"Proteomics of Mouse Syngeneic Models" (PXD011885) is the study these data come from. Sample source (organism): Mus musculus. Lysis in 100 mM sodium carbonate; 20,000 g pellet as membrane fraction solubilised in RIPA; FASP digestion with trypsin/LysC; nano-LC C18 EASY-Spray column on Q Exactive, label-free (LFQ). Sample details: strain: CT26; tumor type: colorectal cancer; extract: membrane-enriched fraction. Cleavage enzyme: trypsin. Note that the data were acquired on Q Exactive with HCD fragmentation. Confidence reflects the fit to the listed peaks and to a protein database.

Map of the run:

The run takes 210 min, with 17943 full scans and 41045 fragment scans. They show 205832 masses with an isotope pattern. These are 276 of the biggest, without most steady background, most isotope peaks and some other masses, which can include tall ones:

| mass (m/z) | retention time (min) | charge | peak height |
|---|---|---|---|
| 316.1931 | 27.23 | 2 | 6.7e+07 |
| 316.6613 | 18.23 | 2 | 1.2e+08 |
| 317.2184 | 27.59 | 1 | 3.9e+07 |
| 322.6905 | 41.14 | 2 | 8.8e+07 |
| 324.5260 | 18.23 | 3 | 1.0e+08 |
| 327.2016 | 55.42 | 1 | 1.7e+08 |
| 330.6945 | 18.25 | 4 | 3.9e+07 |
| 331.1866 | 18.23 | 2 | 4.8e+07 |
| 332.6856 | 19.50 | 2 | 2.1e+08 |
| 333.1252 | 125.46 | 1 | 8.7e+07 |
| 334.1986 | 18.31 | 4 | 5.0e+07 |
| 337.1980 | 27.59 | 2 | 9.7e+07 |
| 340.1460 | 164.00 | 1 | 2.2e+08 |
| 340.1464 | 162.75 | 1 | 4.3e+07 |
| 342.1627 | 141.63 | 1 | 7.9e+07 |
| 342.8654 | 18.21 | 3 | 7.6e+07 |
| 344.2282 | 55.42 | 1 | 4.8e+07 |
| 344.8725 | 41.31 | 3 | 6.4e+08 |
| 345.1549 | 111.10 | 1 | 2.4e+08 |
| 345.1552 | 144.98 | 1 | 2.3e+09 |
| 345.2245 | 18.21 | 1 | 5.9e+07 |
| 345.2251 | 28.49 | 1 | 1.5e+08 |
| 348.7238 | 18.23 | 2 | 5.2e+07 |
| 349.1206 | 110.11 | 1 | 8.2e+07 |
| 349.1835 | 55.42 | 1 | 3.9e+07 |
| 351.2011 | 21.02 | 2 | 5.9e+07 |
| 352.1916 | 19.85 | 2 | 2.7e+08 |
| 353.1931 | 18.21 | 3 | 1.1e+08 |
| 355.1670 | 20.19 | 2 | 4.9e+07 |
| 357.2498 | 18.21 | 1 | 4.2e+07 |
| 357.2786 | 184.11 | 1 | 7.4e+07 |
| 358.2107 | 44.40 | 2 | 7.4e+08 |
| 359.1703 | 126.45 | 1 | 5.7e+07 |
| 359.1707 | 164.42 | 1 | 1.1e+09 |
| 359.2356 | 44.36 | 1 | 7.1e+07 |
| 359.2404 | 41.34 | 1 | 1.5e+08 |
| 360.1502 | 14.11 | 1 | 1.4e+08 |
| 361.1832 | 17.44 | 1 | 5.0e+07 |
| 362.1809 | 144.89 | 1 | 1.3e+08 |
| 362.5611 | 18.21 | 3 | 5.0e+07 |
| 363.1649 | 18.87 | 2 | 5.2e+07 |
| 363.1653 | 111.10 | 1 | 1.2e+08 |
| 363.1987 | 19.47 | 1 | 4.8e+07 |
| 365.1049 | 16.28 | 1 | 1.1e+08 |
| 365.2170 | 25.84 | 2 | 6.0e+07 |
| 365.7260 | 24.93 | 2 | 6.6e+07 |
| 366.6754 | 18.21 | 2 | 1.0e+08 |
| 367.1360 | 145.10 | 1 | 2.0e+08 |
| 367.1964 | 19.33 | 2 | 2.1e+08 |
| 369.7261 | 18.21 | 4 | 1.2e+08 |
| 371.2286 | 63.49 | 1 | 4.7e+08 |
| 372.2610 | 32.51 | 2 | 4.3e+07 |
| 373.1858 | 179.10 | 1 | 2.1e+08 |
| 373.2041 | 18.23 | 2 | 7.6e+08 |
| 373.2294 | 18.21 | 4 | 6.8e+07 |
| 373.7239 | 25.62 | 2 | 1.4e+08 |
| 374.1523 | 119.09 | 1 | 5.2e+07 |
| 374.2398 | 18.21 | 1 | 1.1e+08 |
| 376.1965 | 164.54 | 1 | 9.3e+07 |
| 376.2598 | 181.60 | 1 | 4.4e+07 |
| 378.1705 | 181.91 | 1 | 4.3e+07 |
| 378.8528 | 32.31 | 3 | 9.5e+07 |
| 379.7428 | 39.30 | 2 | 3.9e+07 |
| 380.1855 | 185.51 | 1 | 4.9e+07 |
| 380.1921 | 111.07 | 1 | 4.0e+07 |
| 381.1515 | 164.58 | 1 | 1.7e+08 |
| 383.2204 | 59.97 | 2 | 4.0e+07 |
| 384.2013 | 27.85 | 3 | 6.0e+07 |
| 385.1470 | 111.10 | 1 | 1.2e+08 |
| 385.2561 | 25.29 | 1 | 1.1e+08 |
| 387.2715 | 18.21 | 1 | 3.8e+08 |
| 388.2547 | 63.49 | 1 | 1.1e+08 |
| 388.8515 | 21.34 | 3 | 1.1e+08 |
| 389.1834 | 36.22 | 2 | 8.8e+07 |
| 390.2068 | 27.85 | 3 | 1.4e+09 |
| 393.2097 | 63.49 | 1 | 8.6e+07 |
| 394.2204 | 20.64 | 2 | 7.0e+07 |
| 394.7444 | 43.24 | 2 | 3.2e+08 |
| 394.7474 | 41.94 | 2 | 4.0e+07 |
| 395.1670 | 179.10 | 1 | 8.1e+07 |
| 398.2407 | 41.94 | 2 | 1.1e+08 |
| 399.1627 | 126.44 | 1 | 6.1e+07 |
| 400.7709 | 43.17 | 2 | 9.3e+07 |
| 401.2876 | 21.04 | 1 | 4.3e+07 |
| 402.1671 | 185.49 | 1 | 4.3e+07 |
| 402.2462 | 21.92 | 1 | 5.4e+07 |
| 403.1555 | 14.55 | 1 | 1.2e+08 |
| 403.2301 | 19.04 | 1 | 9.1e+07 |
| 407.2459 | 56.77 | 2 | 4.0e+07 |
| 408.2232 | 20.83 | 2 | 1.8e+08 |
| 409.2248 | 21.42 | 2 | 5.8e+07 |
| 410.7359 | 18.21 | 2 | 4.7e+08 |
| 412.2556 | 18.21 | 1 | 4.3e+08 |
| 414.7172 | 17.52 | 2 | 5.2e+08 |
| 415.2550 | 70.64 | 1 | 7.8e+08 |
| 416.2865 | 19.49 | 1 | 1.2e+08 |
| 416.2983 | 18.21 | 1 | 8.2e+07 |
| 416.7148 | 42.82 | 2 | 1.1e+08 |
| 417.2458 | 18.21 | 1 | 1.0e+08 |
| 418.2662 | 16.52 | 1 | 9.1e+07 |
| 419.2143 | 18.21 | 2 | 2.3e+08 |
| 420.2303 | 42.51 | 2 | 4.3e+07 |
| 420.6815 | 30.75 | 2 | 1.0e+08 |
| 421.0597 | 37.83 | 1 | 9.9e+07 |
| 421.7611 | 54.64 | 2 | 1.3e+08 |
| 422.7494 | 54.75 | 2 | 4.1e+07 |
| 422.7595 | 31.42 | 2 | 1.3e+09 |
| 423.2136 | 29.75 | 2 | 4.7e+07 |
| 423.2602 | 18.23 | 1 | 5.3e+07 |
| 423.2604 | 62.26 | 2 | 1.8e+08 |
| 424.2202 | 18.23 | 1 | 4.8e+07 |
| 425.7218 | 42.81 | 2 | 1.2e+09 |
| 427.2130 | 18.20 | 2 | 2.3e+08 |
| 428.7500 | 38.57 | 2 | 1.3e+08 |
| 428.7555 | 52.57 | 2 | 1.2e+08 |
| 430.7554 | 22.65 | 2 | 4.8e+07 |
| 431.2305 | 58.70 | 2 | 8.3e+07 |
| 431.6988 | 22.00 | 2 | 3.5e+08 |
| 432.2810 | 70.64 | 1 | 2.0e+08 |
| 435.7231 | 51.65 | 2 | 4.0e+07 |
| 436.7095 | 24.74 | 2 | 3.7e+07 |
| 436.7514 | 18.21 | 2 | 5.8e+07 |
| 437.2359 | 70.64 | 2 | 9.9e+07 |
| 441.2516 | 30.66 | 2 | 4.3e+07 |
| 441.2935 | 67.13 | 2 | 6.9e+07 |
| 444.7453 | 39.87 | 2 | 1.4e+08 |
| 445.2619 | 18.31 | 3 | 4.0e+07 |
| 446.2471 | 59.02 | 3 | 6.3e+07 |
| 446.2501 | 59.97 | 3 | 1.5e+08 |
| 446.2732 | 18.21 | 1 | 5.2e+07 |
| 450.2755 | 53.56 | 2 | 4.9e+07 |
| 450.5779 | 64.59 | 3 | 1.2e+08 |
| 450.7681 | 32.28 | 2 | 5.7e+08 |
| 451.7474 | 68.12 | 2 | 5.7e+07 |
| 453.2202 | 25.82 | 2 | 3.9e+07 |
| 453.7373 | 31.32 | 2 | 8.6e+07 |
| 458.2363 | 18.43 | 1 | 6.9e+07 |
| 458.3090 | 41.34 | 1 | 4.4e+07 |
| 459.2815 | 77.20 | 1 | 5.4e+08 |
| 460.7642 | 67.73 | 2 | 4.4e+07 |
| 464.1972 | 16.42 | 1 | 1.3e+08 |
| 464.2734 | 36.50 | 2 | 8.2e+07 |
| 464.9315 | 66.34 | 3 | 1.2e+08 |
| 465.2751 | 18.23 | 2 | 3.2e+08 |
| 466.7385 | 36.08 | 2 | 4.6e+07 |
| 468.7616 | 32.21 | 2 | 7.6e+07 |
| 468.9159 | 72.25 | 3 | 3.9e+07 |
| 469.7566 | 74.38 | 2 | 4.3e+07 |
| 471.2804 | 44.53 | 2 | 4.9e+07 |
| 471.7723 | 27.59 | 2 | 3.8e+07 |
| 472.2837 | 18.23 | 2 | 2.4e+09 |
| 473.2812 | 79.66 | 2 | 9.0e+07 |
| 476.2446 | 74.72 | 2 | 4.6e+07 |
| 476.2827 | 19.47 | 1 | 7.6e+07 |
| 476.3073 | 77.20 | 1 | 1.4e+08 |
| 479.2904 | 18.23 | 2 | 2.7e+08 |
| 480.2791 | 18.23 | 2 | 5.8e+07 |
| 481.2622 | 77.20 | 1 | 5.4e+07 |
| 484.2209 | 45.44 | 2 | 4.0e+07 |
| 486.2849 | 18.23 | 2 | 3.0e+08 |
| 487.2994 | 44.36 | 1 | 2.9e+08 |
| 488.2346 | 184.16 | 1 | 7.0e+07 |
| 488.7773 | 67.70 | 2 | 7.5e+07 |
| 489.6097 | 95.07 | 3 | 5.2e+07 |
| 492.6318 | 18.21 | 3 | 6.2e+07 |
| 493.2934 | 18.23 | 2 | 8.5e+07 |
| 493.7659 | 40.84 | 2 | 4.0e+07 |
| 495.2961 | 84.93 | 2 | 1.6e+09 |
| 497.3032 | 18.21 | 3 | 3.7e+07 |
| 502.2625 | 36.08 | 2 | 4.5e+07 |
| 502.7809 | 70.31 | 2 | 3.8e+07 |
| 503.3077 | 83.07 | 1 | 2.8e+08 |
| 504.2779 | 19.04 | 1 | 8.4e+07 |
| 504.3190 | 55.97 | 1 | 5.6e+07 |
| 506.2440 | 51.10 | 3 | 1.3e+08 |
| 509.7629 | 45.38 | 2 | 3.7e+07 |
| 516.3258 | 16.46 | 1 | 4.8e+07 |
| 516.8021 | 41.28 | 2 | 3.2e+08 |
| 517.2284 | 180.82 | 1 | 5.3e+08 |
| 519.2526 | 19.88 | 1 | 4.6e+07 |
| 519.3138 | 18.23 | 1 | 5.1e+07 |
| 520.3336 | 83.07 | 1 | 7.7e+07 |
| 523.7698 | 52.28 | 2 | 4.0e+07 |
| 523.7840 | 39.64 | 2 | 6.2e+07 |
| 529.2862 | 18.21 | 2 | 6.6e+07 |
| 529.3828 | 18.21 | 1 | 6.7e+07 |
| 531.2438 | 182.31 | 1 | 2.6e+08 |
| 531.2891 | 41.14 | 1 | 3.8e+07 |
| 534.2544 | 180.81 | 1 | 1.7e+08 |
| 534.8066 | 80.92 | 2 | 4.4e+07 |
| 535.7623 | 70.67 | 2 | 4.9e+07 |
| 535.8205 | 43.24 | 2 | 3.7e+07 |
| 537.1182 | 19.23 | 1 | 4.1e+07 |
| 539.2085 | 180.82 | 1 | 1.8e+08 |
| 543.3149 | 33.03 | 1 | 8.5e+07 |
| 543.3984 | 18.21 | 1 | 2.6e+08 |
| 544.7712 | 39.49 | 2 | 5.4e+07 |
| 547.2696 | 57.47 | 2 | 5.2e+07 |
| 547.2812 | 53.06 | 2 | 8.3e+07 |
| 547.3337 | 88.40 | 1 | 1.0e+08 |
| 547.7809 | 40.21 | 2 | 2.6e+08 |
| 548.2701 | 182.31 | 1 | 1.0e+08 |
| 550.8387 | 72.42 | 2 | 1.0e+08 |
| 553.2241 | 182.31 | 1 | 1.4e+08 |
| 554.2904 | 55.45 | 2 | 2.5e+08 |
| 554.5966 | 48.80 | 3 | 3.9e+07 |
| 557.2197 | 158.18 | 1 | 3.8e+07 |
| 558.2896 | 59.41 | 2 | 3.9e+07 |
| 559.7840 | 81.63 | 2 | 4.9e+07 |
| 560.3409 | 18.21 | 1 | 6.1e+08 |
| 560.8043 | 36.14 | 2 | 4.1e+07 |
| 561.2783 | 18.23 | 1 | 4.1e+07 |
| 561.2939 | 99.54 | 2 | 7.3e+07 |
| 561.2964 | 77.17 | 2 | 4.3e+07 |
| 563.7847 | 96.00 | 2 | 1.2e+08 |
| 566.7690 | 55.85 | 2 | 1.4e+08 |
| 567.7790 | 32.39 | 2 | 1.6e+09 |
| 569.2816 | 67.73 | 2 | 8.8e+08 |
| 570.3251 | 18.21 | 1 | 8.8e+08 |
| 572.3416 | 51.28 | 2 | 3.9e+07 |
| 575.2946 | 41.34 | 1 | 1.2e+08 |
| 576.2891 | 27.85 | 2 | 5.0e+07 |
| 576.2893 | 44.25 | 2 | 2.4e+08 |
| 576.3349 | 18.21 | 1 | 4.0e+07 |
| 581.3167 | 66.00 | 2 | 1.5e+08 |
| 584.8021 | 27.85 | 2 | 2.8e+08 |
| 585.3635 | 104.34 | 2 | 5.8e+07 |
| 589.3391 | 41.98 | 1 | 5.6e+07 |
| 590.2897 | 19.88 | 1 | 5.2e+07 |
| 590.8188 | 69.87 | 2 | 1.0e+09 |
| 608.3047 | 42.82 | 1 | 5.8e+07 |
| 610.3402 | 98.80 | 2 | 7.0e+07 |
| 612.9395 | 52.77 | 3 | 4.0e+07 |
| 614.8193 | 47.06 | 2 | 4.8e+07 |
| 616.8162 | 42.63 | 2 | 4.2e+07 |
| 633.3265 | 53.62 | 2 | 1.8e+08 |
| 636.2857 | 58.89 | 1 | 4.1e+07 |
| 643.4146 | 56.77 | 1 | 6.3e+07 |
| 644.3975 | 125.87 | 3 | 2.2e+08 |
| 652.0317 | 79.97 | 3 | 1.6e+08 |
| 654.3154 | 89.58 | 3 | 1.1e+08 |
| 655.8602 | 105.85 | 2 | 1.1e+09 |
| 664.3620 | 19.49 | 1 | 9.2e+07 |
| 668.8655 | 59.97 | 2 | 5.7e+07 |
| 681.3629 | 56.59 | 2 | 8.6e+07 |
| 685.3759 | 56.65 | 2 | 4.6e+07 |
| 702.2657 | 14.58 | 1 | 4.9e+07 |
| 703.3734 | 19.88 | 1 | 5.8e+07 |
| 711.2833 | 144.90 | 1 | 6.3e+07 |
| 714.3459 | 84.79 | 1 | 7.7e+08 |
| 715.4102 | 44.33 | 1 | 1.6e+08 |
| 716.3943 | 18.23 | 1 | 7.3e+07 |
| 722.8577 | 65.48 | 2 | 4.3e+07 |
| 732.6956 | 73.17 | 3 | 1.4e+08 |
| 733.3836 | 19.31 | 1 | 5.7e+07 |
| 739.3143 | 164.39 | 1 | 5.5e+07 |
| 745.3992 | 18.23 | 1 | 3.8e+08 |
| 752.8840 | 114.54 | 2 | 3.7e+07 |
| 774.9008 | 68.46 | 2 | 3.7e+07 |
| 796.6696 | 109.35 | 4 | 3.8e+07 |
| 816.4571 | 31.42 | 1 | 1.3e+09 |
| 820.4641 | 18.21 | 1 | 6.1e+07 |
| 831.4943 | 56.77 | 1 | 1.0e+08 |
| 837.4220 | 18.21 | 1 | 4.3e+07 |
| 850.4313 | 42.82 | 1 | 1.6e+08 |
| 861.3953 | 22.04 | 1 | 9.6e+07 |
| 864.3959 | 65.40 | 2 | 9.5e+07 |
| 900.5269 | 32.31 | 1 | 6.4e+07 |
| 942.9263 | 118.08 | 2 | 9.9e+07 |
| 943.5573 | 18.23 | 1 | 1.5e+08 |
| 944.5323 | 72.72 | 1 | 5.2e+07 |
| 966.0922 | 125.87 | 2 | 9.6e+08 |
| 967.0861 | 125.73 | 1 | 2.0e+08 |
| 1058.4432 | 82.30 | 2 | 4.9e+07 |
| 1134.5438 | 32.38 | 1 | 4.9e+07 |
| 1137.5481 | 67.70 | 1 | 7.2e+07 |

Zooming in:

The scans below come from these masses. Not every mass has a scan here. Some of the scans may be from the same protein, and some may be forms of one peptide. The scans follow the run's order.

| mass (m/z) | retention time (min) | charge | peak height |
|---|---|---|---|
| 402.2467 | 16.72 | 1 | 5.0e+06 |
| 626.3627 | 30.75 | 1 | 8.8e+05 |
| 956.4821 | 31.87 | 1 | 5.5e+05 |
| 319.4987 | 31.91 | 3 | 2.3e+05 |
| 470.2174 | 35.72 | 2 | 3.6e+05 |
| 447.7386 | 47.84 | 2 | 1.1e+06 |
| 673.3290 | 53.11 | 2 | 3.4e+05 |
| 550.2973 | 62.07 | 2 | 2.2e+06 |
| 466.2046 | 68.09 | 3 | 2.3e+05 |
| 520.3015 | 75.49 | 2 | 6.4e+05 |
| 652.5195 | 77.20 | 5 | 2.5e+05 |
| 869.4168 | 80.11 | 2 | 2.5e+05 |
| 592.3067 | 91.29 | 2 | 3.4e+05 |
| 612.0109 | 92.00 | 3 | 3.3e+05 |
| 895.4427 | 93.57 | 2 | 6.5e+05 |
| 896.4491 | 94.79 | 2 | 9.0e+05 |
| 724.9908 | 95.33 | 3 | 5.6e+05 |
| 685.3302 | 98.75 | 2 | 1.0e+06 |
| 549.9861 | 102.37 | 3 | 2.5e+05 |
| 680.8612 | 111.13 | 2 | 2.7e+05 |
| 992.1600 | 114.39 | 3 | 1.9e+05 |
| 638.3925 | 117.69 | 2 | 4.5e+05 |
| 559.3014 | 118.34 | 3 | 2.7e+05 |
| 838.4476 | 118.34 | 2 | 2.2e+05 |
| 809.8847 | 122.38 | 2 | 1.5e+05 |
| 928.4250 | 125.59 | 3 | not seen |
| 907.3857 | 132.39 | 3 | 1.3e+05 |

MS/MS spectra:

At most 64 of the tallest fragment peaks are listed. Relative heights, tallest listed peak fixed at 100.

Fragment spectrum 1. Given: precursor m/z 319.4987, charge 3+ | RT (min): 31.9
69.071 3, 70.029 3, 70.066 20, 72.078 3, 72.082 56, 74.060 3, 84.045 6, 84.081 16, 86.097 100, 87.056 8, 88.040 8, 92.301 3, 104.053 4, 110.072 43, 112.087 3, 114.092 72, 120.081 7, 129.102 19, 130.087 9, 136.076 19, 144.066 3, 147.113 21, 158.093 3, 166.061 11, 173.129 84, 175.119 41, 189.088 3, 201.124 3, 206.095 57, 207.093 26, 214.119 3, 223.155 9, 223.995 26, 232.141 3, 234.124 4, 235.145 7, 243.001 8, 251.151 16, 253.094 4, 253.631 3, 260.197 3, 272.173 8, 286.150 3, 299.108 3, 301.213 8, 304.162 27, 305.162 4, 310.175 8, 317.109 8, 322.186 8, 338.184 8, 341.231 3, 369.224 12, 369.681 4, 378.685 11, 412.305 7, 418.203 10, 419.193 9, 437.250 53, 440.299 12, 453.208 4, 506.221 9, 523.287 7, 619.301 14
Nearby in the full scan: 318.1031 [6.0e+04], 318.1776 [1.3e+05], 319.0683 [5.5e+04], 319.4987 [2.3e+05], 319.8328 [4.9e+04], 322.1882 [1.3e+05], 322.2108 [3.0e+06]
Peak assignments: 175.119 y1 +R | 304.162 y2 +E | 419.193 y3 +D | 506.221 y4 +S | 619.301 y5 +L | 378.685 y6²⁺ +H | 201.124 b2 +SI | 338.184 b3 +H | 158.093 y1-NH3 | 286.150 y2-H2O | 369.681 y6-H2O²⁺ | 173.129 a2 | 453.208 internal-HLSD | 84.045 immonium E-H2O | 86.097 immonium L/I | 88.040 immonium D | 110.072 immonium H | 112.087 immonium R-NH3
Candidates, best first: {"SIHLSDER": 0.99}
Protein: Prolow-density lipoprotein receptor-related protein 1 (Lrp1, Q91ZX7)

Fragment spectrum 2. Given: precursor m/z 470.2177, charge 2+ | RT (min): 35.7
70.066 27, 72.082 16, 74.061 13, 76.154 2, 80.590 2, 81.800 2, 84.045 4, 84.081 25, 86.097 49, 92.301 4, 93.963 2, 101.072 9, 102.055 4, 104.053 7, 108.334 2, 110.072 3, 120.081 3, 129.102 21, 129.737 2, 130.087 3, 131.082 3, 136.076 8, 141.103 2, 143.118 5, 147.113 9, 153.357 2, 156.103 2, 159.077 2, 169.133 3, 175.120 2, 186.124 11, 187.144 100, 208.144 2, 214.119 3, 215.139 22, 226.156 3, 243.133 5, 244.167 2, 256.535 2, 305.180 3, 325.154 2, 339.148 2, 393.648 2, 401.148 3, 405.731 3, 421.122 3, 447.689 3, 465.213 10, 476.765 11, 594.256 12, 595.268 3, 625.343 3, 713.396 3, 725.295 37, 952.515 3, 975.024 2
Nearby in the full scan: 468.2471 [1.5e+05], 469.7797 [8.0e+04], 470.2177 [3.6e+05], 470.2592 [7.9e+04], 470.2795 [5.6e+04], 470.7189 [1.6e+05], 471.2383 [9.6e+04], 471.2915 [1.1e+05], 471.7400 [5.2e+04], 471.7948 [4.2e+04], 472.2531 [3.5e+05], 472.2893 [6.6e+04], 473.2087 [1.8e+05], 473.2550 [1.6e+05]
Peak assignments: 147.113 y1 +K | 305.180 y3 +AS | 465.213 y4 +C(+57.02) | 594.256 y5 +E | 725.295 y6 +M | 215.139 b2 +TL | 129.102 y1-H2O | 130.087 y1-NH3 | 74.061 a1 | 187.144 a2 | 131.082 internal-AS-CO | 159.077 internal-AS | 421.122 internal-MEC(+57.02) | 84.045 immonium E-H2O | 84.081 immonium K-NH3 | 86.097 immonium L/I | 102.055 immonium E | 104.053 immonium M
Candidates, best first: {"TLMEC(+57.02)ASK": 0.98}
Protein: tRNA methyltransferase 10 homolog C (Trmt10c, Q3UFY8)

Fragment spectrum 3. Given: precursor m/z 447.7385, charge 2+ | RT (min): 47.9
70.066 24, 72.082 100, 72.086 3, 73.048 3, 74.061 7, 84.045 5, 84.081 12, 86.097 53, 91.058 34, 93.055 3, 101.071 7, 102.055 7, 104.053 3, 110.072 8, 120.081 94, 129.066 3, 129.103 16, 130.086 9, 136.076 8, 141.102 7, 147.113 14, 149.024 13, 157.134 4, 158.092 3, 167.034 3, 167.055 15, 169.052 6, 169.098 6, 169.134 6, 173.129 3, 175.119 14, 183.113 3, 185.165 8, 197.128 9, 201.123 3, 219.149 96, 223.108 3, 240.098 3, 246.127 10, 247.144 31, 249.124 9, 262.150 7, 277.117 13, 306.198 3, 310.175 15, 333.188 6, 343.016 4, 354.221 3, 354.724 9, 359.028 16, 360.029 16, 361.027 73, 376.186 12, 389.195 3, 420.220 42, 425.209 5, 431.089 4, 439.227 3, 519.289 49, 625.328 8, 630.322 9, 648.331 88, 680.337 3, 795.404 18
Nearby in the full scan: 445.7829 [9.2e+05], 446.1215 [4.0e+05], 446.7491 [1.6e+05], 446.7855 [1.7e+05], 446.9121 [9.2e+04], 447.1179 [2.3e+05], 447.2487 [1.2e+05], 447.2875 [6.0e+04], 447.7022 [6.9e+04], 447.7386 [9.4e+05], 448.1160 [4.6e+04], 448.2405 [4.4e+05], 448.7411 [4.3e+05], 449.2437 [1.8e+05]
Peak assignments: 175.119 y1 +R | 262.150 y2 +S | 333.188 y3 +A | 420.220 y4 +S | 519.289 y5 +V | 648.331 y6 +E | 795.404 y7 +F | 247.144 b2 +VF | 376.186 b3 +E | 158.092 y1-NH3 | 630.322 y6-H2O | 389.195 y7-H2O²⁺ | 219.149 a2 | 439.227 precursor-NH3²⁺ | 249.124 internal-FE-CO | 277.117 internal-FE | 72.082 immonium V | 84.045 immonium E-H2O | 102.055 immonium E | 120.081 immonium F
Candidates, best first: {"VFEVSASR": 0.99}
Protein: Leucine--tRNA ligase, cytoplasmic (Lars1, Q8BMJ2)

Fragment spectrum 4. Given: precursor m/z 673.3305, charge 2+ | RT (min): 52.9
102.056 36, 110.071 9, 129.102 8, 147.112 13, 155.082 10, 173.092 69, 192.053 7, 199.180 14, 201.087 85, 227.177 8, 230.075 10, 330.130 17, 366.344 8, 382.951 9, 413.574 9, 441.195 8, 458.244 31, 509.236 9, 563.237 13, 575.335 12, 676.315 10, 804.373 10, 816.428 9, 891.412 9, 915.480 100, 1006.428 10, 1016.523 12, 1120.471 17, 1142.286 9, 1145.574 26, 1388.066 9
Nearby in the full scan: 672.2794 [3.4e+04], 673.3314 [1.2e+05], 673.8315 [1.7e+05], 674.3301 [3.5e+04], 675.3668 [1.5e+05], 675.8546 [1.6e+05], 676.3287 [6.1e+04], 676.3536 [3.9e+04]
Peak assignments: 147.112 y1 +K | 575.335 y5 | 915.480 y8 +PNE | 458.244 y8²⁺ | 1016.523 y9 +T | 1145.574 y10 +E | 201.087 b2 +AE | 330.130 b3 +E | 129.102 y1-H2O | 173.092 a2 | 102.056 immonium E
Candidates, best first: {"AEETPNESVLEK": 0.90}
Protein: Nuclear autoantigenic sperm protein (Nasp, Q99MD9)

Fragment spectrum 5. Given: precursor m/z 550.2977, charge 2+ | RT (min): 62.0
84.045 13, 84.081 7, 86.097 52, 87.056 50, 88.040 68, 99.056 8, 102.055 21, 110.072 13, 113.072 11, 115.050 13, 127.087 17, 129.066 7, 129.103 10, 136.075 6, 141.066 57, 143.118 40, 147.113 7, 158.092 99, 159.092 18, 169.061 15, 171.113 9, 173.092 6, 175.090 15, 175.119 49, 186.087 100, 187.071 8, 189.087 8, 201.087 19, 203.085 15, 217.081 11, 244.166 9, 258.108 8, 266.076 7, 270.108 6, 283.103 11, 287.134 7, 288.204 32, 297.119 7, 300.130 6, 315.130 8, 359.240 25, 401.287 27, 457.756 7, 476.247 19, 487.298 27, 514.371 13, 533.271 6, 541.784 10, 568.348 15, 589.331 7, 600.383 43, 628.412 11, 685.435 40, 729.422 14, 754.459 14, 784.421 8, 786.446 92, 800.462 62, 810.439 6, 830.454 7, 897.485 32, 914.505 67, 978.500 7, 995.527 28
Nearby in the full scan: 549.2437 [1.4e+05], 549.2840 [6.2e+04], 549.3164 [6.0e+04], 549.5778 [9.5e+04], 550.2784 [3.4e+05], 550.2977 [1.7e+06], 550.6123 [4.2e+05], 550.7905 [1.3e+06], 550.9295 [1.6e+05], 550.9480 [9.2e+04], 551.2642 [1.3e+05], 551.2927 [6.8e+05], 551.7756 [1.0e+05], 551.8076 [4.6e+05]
Peak assignments: 147.113 y1 +K | 914.505 y8 | 457.756 y8²⁺ | 186.087 b2 +NA | 315.130 b3 +E | 129.103 y1-H2O | 897.485 y8-NH3 | 169.061 b2-NH3 | 297.119 b3-H2O | 87.056 a1 | 158.092 a2 | 287.134 a3 | 541.784 precursor-NH3²⁺ | 258.108 internal-AEG | 84.045 immonium E-H2O | 84.081 immonium K-NH3 | 86.097 immonium L/I | 102.055 immonium E
Candidates, best first: {"NAEGSLPQRK": 0.80}
Protein: Guanylate cyclase soluble subunit alpha-1 (Gucy1a1, Q9ERL9), if the peptide is right

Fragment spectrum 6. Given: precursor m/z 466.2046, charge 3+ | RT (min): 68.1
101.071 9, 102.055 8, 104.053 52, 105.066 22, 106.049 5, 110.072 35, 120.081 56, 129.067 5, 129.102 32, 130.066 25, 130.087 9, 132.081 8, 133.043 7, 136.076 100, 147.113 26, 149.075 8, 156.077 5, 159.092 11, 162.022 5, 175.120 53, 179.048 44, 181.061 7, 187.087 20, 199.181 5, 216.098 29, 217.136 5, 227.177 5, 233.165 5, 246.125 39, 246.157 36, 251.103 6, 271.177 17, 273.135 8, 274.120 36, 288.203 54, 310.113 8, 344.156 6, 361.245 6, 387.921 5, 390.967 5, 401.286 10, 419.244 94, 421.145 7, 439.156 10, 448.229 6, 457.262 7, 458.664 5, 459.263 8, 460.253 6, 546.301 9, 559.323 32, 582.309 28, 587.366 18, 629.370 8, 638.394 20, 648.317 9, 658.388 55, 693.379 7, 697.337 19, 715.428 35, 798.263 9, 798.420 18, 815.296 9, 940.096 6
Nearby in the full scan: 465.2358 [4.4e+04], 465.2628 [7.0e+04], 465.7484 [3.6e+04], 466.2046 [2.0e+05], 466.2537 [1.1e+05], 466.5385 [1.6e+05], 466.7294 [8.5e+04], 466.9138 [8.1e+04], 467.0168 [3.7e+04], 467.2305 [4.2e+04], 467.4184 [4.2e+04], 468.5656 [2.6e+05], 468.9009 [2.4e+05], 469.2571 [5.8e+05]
Peak assignments: 175.120 y1 +R | 288.203 y2 +I | 419.244 y3 +M | 582.309 y4 +Y | 697.337 y5 +D | 310.113 b3 +GDH | 439.156 b4 +E | 815.296 b7 +FND | 271.177 y2-NH3 | 421.145 b4-H2O | 798.263 b7-NH3 | 102.055 immonium E | 104.053 immonium M | 110.072 immonium H | 120.081 immonium F | 136.076 immonium Y
Candidates, best first: {"GDHEFNDYMIR": 0.99}
Protein: Cap-specific mRNA (nucleoside-2'-O-)-methyltransferase 1 (Cmtr1, Q9DBC3)

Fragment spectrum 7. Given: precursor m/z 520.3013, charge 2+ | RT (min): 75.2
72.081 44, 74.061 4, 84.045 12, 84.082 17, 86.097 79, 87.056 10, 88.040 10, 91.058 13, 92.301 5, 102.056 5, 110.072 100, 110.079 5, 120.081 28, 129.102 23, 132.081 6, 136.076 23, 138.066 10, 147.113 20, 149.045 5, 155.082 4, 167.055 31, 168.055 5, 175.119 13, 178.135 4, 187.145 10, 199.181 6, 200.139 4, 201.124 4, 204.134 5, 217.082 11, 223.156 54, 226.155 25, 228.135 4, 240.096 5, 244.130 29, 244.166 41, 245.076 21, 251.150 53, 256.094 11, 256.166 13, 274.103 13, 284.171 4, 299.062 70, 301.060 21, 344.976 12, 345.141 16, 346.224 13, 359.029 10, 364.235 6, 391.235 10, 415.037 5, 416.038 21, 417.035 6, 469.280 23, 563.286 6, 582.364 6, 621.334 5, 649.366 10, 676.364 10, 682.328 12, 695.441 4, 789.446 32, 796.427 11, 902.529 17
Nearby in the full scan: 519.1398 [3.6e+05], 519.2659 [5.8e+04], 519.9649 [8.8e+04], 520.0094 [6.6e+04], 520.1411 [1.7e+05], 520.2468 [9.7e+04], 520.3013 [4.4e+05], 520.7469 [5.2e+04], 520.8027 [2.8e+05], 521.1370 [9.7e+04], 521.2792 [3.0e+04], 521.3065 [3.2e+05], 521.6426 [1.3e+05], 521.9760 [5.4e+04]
Peak assignments: 147.113 y1 +K | 244.166 y2 +P | 391.235 y3 +F | 563.286 y5 +GD | 676.364 y6 +L | 789.446 y7 +L | 902.529 y8 +L | 251.150 b2 +HL | 364.235 b3 +L | 649.366 b6 +LGD | 796.427 b7 +F | 129.102 y1-H2O | 226.155 y2-H2O | 346.224 b3-H2O | 223.156 a2 | 84.082 immonium K-NH3 | 86.097 immonium L/I | 88.040 immonium D | 110.072 immonium H | 120.081 immonium F
Candidates, best first: {"HLLLGDFPK": 0.99}
Protein: Lysocardiolipin acyltransferase 1 (Lclat1, Q3UN02)

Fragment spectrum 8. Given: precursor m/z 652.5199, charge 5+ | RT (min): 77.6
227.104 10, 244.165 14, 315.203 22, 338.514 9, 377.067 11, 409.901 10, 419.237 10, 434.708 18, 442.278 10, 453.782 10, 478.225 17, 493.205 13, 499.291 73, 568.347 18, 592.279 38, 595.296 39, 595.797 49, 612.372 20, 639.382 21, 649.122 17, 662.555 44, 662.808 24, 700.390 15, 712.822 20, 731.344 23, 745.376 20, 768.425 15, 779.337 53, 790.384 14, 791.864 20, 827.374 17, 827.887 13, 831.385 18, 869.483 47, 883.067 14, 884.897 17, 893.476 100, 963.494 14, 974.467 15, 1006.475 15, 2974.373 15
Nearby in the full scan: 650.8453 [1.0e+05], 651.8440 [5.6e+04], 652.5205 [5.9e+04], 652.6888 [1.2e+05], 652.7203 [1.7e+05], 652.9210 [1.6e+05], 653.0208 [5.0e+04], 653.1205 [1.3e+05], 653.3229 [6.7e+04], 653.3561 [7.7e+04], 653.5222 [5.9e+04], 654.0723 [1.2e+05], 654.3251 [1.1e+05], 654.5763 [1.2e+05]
Peak assignments: 315.203 y3 +PAK | 499.291 y5 +PS | 612.372 y6 +I | 745.376 y14²⁺ | 731.344 b6 | 434.708 b7²⁺ +H | 478.225 b8²⁺ +S | 592.279 b10²⁺ +LD | 779.337 b14²⁺ | 883.067 b24³⁺ | 827.374 b15-NH3²⁺ | 649.122 precursor-NH3⁵⁺
Candidates, best first: {"RPFTNDHSLDEGMGLVHSNTATEHIPSPAK": 0.90}
Protein: Hydroxymethylglutaryl-CoA synthase, cytoplasmic (Hmgcs1, Q8JZK9)

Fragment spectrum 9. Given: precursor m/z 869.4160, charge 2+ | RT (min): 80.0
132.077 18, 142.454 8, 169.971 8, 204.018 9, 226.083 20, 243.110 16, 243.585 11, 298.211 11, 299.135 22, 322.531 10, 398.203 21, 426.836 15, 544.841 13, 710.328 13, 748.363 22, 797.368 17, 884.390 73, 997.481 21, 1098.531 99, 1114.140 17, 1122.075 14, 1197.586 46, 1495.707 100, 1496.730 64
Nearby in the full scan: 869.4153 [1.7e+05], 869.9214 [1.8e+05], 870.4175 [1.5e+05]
Peak assignments: 710.328 y6 | 797.368 y7 +S | 884.390 y8 +S | 997.481 y9 +L | 1098.531 y10 +T | 1197.586 y11 +V | 1495.707 y14 +PSN | 748.363 y14²⁺ | 243.110 b2 +NQ | 226.083 b2-NH3 | 299.135 internal-PSN | 398.203 internal-PSNV
Candidates, best first: {"NQPSNVTLSSGFMAER": 0.90}
Protein: Processing of 1, ribonuclease P/MRP family, (S. cerevisiae) (Pop1, Q8K205)

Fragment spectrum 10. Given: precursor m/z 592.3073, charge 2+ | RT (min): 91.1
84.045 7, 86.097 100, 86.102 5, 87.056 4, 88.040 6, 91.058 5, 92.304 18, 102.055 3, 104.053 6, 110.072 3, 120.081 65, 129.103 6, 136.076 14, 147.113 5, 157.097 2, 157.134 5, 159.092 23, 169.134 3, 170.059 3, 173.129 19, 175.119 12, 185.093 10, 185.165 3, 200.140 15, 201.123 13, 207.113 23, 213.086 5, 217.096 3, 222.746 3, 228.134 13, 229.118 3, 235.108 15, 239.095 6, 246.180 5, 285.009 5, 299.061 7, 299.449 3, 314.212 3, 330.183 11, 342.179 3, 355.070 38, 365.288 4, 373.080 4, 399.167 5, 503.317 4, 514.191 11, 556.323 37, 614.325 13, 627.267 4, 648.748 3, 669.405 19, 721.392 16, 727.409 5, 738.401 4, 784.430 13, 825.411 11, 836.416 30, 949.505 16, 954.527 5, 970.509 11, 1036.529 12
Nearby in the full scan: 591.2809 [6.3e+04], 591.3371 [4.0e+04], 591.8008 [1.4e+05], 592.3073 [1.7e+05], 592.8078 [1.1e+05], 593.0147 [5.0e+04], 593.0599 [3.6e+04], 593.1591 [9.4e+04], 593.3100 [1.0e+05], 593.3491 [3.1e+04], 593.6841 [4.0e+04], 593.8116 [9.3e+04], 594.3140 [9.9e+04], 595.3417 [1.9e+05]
Peak assignments: 147.113 y1 +K | 246.180 y2 +V | 503.317 y5 +TGV | 721.392 y7 +SM | 836.416 y8 +D | 949.505 y9 +I | 1036.529 y10 +S | 235.108 b2 +FS | 129.103 y1-H2O | 217.096 b2-H2O | 330.183 b3-H2O | 207.113 a2 | 157.097 internal-GV | 173.129 internal-SI-CO | 201.123 internal-SI | 229.118 internal-ID | 86.097 immonium L/I | 88.040 immonium D | 104.053 immonium M | 120.081 immonium F
Candidates, best first: {"FSIDSMTGVVK": 0.99}
Protein: FAT atypical cadherin 1 (Fat1, A0A1L1SQU7)

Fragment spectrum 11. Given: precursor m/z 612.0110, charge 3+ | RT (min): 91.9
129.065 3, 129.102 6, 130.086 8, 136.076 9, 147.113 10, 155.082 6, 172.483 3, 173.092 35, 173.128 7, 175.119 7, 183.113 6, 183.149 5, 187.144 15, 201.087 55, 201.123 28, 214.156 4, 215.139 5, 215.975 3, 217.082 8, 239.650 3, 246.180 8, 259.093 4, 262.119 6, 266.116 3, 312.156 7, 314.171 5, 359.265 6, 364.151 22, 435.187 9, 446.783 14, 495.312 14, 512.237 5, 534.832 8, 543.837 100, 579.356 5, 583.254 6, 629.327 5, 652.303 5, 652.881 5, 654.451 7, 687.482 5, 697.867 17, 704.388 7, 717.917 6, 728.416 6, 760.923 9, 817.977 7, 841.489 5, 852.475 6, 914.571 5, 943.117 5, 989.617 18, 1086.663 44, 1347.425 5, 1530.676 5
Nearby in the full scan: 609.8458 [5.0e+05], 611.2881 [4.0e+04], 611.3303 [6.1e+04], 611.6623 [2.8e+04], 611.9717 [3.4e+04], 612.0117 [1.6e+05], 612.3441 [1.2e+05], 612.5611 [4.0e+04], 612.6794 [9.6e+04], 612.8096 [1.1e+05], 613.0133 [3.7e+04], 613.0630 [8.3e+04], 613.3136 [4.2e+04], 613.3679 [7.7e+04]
Peak assignments: 147.113 y1 +K | 246.180 y2 +V | 359.265 y3 +L | 654.451 y6 +PVV | 446.783 y8²⁺ +HT | 989.617 y9 +P | 495.312 y9²⁺ | 1086.663 y10 +P | 543.837 y10²⁺ | 579.356 y11²⁺ +A | 652.881 y12²⁺ +F | 760.923 y14²⁺ +SE | 201.087 b2 +AE | 314.171 b3 +I | 129.102 y1-H2O | 130.086 y1-NH3 | 534.832 y10-H2O²⁺ | 512.237 b5-H2O | 173.092 a2 | 173.128 internal-IS-CO | 183.113 internal-IS-H2O | 201.123 internal-IS | 217.082 internal-SE | 364.151 internal-SEF | 435.187 internal-SEFA
Candidates, best first: {"AEISEFAPPHTPVVLVK": 0.99}
Protein: FAT atypical cadherin 1 (Fat1, A0A1L1SQU7)

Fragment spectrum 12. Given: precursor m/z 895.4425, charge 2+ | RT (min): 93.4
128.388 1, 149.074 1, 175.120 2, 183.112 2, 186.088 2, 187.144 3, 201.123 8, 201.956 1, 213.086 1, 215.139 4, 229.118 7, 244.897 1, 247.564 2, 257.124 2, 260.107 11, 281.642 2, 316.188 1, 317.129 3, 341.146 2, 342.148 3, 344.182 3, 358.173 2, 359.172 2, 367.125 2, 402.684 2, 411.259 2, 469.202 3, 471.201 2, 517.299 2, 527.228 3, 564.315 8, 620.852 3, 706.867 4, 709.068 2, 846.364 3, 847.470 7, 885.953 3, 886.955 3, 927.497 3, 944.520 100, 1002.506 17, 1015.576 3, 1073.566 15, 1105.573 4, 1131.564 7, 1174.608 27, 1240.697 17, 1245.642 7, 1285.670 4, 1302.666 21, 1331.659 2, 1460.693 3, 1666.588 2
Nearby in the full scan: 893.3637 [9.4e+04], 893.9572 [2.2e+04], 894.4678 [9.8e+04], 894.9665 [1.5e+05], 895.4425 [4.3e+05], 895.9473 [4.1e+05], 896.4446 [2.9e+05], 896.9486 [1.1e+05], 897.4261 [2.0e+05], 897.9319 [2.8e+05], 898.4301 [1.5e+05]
Peak assignments: 175.120 y1 +R | 564.315 y4 +FLE | 847.470 y7 +PSV | 944.520 y8 +P | 1073.566 y9 +E | 1174.608 y10 +T | 1245.642 y11 +A | 1302.666 y12 +G | 229.118 b2 +EV | 846.364 b8 | 927.497 y8-NH3 | 706.867 y13-H2O²⁺ | 342.148 b3-H2O | 527.228 b5-H2O | 201.123 a2 | 186.088 internal-QG | 257.124 internal-QGA | 260.107 internal-MQ | 317.129 internal-MQG | 358.173 internal-QGAT | 359.172 internal-VMQ
Candidates, best first: {"EVMQGATEPPSVFLER": 0.99}
Protein: LOC72520 protein (LOC72520, Q811J2)

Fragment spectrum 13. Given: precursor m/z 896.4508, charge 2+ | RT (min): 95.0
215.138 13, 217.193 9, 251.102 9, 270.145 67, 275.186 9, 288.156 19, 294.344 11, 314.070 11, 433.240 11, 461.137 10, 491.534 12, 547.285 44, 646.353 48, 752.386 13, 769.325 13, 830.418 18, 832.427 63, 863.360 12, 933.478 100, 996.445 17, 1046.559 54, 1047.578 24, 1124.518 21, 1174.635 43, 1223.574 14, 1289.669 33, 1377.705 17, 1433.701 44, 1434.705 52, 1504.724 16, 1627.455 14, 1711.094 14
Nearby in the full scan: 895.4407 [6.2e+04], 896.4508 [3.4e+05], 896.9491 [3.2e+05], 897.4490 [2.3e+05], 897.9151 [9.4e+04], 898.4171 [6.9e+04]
Peak assignments: 433.240 y4 | 547.285 y5 +N | 646.353 y6 +V | 832.427 y7 +W | 933.478 y8 +T | 1046.559 y9 +L | 1174.635 y11 +GA | 1289.669 y12 +D | 1433.701 y14 +GS | 1504.724 y15 +A | 288.156 b3 +SSL | 270.145 b3-H2O | 215.138 internal-LT | 1434.705 y14 isotope
Candidates, best first: {"SSLAGSDGALTWVNNATK": 0.99}
Protein: DNA topoisomerase 2-beta (Top2b, Q64511)

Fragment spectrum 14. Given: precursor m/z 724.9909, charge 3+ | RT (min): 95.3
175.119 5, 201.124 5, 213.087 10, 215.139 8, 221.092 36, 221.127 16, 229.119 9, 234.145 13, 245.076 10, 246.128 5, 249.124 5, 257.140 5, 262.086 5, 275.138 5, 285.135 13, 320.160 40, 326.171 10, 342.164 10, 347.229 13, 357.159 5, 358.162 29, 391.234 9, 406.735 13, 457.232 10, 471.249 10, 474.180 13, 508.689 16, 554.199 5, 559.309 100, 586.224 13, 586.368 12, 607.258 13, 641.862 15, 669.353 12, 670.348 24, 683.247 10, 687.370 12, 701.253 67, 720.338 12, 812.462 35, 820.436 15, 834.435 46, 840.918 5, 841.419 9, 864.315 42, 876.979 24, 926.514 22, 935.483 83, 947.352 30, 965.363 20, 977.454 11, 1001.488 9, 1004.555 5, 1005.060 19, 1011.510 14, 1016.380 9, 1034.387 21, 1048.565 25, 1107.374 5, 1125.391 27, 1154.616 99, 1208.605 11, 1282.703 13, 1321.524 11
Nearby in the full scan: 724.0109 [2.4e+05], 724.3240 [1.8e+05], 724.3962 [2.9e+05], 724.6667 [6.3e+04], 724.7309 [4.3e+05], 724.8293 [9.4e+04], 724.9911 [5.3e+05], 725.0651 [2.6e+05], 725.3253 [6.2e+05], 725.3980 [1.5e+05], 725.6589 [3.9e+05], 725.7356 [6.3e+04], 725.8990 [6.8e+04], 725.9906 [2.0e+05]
Peak assignments: 234.145 y2 +SK | 347.229 y3 +L | 559.309 y5 +PD | 687.370 y6 +Q | 834.435 y7 +F | 935.483 y8 +T | 1048.565 y9 +I | 1208.605 y10 +C(+57.02) | 285.135 b2 +HF | 586.224 b5 +DGE | 701.253 b6 +D | 864.315 b7 +Y | 965.363 b8 +T | 1125.391 b9 +C(+57.02) | 669.353 y6-H2O | 683.247 b6-H2O | 947.352 b8-H2O | 474.180 b8-H2O²⁺ | 1107.374 b9-H2O | 554.199 b9-H2O²⁺ | 1321.524 b11-H2O | 257.140 a2 | 201.124 internal-LS | 213.087 internal-PD | 215.139 internal-IT | 221.127 internal-TF-CO | 229.119 internal-DL | 245.076 internal-ED | 249.124 internal-TF | 262.086 internal-TC(+57.02) | 326.171 internal-PDL
Candidates, best first: {"HFDGEDYTC(+57.02)ITFQPDLSK": 0.99}
Protein: DNA topoisomerase 2-beta (Top2b, Q64511)

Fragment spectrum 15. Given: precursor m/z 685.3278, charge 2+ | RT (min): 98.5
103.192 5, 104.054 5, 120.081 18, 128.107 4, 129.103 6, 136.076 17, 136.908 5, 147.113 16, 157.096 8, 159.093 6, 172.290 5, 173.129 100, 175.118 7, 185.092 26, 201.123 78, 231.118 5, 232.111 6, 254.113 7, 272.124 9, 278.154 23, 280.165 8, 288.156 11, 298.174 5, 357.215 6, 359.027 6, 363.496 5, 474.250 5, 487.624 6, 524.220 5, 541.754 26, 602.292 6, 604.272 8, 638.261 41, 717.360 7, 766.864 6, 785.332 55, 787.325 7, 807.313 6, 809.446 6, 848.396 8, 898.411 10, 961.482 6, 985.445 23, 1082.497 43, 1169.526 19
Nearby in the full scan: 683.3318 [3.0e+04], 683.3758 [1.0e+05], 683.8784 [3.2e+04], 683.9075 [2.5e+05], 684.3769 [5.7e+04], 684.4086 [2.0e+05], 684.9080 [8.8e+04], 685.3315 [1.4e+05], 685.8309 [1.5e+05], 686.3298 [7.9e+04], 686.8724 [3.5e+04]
Peak assignments: 147.113 y1 +K | 278.154 y2 +M | 524.220 y4 +MD | 638.261 y6 +GG | 785.332 y7 +F | 898.411 y8 +I | 985.445 y9 +S | 1082.497 y10 +P | 541.754 y10²⁺ | 1169.526 y11 +S | 201.123 b2 +SI | 288.156 b3 +S | 129.103 y1-H2O | 173.129 a2 | 157.096 internal-SP-CO | 185.092 internal-SP | 254.113 internal-SPS-H2O | 272.124 internal-SPS | 280.165 internal-ISP-H2O | 298.174 internal-ISP | 104.054 immonium M | 120.081 immonium F
Candidates, best first: {"SISPSIFGGMDMK": 0.99}
Protein: DNA replication licensing factor MCM5 (Mcm5, P49718)

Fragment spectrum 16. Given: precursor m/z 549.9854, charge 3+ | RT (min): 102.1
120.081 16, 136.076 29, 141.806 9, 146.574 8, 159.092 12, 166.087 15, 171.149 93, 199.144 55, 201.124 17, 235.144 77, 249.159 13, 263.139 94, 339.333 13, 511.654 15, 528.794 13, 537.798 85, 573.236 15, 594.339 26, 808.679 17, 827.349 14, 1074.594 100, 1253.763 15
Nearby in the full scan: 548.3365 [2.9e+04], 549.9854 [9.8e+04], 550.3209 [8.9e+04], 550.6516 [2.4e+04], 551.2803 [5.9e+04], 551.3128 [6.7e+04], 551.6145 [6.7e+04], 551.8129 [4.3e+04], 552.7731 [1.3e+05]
Peak assignments: 1074.594 y9 | 537.798 y9²⁺ | 594.339 y10²⁺ +L | 199.144 b2 +VV | 528.794 y9-H2O²⁺ | 171.149 a2 | 235.144 internal-VY-CO | 263.139 internal-VY | 136.076 immonium Y
Candidates, best first: {"VVYVLPMLTIKEDK": 0.60}
Protein: Leucine--tRNA ligase, cytoplasmic (Lars1, Q8BMJ2), if the peptide is right

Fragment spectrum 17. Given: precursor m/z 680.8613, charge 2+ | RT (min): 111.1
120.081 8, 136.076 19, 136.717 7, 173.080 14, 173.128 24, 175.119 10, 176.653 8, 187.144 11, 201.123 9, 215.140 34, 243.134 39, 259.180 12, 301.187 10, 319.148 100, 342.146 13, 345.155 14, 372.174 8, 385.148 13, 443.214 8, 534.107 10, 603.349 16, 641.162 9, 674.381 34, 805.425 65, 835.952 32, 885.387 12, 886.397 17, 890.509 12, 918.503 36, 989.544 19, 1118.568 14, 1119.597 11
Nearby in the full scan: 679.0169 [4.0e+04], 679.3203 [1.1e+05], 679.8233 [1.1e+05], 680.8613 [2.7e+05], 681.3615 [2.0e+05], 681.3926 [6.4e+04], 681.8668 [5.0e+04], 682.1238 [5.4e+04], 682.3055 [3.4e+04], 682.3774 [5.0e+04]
Peak assignments: 175.119 y1 +R | 603.349 y5 | 674.381 y6 +A | 805.425 y7 +M | 918.503 y8 +L | 989.544 y9 +A | 243.134 b2 +LE | 372.174 b3 +E | 443.214 b4 +A | 215.140 a2 | 173.128 internal-LS-CO | 201.123 internal-LS
Candidates, best first: {"LEEALMADILSR": 0.99}
Protein: Methyl-CpG-binding domain protein 2 (Mbd2, Q9Z2E1)

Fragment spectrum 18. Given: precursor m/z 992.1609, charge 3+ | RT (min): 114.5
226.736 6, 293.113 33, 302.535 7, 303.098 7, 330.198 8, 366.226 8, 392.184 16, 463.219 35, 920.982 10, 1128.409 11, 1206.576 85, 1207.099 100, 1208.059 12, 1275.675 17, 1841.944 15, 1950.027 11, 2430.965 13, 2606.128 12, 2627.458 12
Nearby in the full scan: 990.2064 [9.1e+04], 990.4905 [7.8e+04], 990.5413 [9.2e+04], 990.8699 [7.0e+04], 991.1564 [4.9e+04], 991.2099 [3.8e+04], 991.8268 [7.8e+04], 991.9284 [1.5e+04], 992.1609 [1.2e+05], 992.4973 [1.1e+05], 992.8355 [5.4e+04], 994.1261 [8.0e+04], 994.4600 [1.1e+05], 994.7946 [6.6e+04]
Peak assignments: 920.982 y16²⁺ | 1206.576 y21²⁺ | 293.113 b2 +YE | 392.184 b3 +V | 463.219 b4 +A
Candidates, best first: {"YEVAVPEDTEPEVEILQISAVDRDEK selected as M+1": 0.60}
Protein: FAT atypical cadherin 1 (Fat1, A0A1L1SQU7), if the peptide is right

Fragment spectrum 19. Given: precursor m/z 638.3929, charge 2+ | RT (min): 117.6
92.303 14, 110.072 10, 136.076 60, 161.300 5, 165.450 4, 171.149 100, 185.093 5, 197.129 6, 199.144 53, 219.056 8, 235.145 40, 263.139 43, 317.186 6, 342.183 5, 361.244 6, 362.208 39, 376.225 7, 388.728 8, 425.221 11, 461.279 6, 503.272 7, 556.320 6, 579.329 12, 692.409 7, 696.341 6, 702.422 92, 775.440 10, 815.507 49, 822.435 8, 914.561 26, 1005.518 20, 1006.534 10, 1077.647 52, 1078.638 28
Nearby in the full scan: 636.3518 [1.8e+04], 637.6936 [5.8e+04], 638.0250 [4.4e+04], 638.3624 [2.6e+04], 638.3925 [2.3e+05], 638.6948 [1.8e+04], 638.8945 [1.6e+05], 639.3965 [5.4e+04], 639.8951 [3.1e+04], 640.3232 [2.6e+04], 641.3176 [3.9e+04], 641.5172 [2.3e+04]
Peak assignments: 361.244 y3 +TIK | 702.422 y6 +PML | 815.507 y7 +L | 1077.647 y9 +YV | 199.144 b2 +VV | 362.208 b3 +Y | 461.279 b4 +V | 171.149 a2 | 235.145 internal-VY-CO | 263.139 internal-VY | 342.183 internal-LPM | 376.225 internal-YVL | 556.320 internal-PMLTI | 136.076 immonium Y
Candidates, best first: {"VVYVLPMLTIK": 0.99}
Protein: Leucine--tRNA ligase, cytoplasmic (Lars1, Q8BMJ2)

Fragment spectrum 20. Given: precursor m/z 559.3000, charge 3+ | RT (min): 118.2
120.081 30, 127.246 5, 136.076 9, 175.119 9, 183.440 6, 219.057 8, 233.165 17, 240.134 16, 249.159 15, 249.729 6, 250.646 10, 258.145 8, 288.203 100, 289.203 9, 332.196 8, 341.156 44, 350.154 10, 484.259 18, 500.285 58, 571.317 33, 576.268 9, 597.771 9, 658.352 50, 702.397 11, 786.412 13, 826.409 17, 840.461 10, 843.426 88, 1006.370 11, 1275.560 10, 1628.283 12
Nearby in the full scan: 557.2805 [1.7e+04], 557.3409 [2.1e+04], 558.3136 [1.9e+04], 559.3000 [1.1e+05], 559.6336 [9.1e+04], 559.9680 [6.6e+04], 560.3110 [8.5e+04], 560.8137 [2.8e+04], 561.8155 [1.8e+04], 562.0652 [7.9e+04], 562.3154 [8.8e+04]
Peak assignments: 175.119 y1 +R | 288.203 y2 +I | 500.285 y4 +PD | 250.646 y4²⁺ | 571.317 y5 +A | 658.352 y6 +S | 786.412 y7 +Q | 843.426 y8 +G | 258.145 b3 +ASV | 826.409 y8-NH3 | 240.134 b3-H2O | 484.259 b5-H2O | 332.196 internal-AFI | 350.154 internal-MAF | 120.081 immonium F
Candidates, best first: {"ASVIMAFIGQSAPDIR": 0.99}
Protein: LOC72520 protein (LOC72520, Q811J2)

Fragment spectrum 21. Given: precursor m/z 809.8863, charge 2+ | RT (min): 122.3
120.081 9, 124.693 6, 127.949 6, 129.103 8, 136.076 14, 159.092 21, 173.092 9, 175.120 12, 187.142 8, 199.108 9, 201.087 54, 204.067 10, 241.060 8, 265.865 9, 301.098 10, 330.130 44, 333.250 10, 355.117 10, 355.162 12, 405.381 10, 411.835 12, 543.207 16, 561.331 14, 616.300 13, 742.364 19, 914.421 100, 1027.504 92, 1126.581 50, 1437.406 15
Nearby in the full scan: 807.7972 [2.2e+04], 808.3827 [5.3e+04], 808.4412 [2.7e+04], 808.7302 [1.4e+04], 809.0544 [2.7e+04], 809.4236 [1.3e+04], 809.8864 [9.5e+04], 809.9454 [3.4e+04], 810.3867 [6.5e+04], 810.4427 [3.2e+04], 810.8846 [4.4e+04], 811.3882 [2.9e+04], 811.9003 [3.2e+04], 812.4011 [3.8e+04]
Peak assignments: 175.120 y1 +R | 742.364 y5 | 914.421 y7 +GD | 1027.504 y8 +L | 1126.581 y9 +V | 201.087 b2 +AE | 330.130 b3 +E | 173.092 a2 | 120.081 immonium F | 136.076 immonium Y
Candidates, best first: {"AEEYVLGDFC(+57.02)FLR": 0.99}
Protein: FAT atypical cadherin 1 (Fat1, A0A1L1SQU7)

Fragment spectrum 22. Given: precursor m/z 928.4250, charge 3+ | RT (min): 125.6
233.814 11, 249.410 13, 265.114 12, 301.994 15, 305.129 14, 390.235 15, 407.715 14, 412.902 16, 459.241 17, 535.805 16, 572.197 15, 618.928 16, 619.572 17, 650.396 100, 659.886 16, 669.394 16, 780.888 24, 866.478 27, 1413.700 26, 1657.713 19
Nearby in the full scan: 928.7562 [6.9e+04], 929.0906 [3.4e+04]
Peak assignments: 650.396 y6 | 866.478 y8 +SE | 1413.700 y13 | 780.888 y14²⁺ +F
Candidates, best first: {"TSFDQDSDVDIFPSDFTSEPPALPR": 0.60}
Protein: DNA topoisomerase 2-beta (Top2b, Q64511), if the peptide is right

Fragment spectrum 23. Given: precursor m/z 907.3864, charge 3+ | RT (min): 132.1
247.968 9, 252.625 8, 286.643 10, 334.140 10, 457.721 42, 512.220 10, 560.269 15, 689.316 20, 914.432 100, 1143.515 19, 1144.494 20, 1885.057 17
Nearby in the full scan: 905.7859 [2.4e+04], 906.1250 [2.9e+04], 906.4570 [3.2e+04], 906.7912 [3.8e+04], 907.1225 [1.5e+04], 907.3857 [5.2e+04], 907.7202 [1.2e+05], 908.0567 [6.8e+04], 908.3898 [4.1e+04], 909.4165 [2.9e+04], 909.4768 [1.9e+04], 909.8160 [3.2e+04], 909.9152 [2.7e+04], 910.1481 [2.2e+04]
Peak assignments: 560.269 y5 | 689.316 y6 +E | 914.432 y9 +PGA | 457.721 y9²⁺ | 1143.515 y12 +GGD | 334.140 b3 +(+42.01)-SGF
Candidates, best first: {"(+42.01)-SGFDDPGIFYSDSFGGDPGAEEGQAR": 0.60}
Protein: DNA replication licensing factor MCM5 (Mcm5, P49718), if the peptide is right

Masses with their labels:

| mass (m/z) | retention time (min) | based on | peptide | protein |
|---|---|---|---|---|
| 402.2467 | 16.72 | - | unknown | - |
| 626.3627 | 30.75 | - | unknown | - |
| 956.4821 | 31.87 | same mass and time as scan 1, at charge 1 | SIHLSDER | Lrp1 |
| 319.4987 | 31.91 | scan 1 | SIHLSDER | Lrp1 |
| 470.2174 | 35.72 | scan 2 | TLMEC(+57.02)ASK | Trmt10c |
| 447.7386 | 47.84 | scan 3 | VFEVSASR | Lars1 |
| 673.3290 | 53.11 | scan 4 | AEETPNESVLEK | Nasp |
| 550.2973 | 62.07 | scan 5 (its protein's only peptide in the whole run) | NAEGSLPQRK (uncertain) | Gucy1a1, if the peptide is right (rests on one peptide) |
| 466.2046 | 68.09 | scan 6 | GDHEFNDYMIR | Cmtr1 |
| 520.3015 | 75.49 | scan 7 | HLLLGDFPK | Lclat1 |
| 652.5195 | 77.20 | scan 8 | RPFTNDHSLDEGMGLVHSNTATEHIPSPAK | Hmgcs1 |
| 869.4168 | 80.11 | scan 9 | NQPSNVTLSSGFMAER | Pop1 |
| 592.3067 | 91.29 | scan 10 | FSIDSMTGVVK | Fat1 |
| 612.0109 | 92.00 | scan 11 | AEISEFAPPHTPVVLVK | Fat1 |
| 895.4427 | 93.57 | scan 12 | EVMQGATEPPSVFLER | LOC72520 protein (Q811J2) |
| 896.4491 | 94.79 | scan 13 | SSLAGSDGALTWVNNATK | Top2b |
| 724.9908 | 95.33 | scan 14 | HFDGEDYTC(+57.02)ITFQPDLSK | Top2b |
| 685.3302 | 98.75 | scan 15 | SISPSIFGGMDMK | Mcm5 |
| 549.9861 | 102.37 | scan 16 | VVYVLPMLTIKEDK (uncertain) | Lars1, if the peptide is right |
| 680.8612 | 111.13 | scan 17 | LEEALMADILSR | Mbd2 |
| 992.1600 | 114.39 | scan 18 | YEVAVPEDTEPEVEILQISAVDRDEK selected as M+1 (uncertain) | Fat1, if the peptide is right |
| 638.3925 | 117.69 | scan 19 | VVYVLPMLTIK | Lars1 |
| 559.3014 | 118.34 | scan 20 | ASVIMAFIGQSAPDIR | LOC72520 protein (Q811J2) |
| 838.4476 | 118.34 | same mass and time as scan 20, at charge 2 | ASVIMAFIGQSAPDIR | LOC72520 protein (Q811J2) |
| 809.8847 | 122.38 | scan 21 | AEEYVLGDFC(+57.02)FLR | Fat1 |
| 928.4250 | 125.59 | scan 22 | TSFDQDSDVDIFPSDFTSEPPALPR (uncertain) | Top2b, if the peptide is right |
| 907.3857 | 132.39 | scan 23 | (+42.01)-SGFDDPGIFYSDSFGGDPGAEEGQAR (uncertain) | Mcm5, if the peptide is right |

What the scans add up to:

- Scans 3 and 19: 2 peptides of Leucine--tRNA ligase, cytoplasmic (Lars1, Q8BMJ2). These scans cover residues 29-36 and 373-383 of its 1178 residues. Scan 16 may belong here too.
- Scans 10, 11 and 21: 3 peptides of FAT atypical cadherin 1 (Fat1, A0A1L1SQU7). These scans cover residues 86-98, 375-391 and 869-879 of its 4645 residues. Scan 18 may belong here too.
- Scans 12 and 20: 2 peptides of LOC72520 protein (LOC72520, Q811J2). These scans cover residues 404-419 and 439-454 of its 496 residues.
- Scans 13 and 14: 2 peptides of DNA topoisomerase 2-beta (Top2b, Q64511). These scans cover residues 4-21 and 217-234 of its 1612 residues. Scan 22 may belong here too.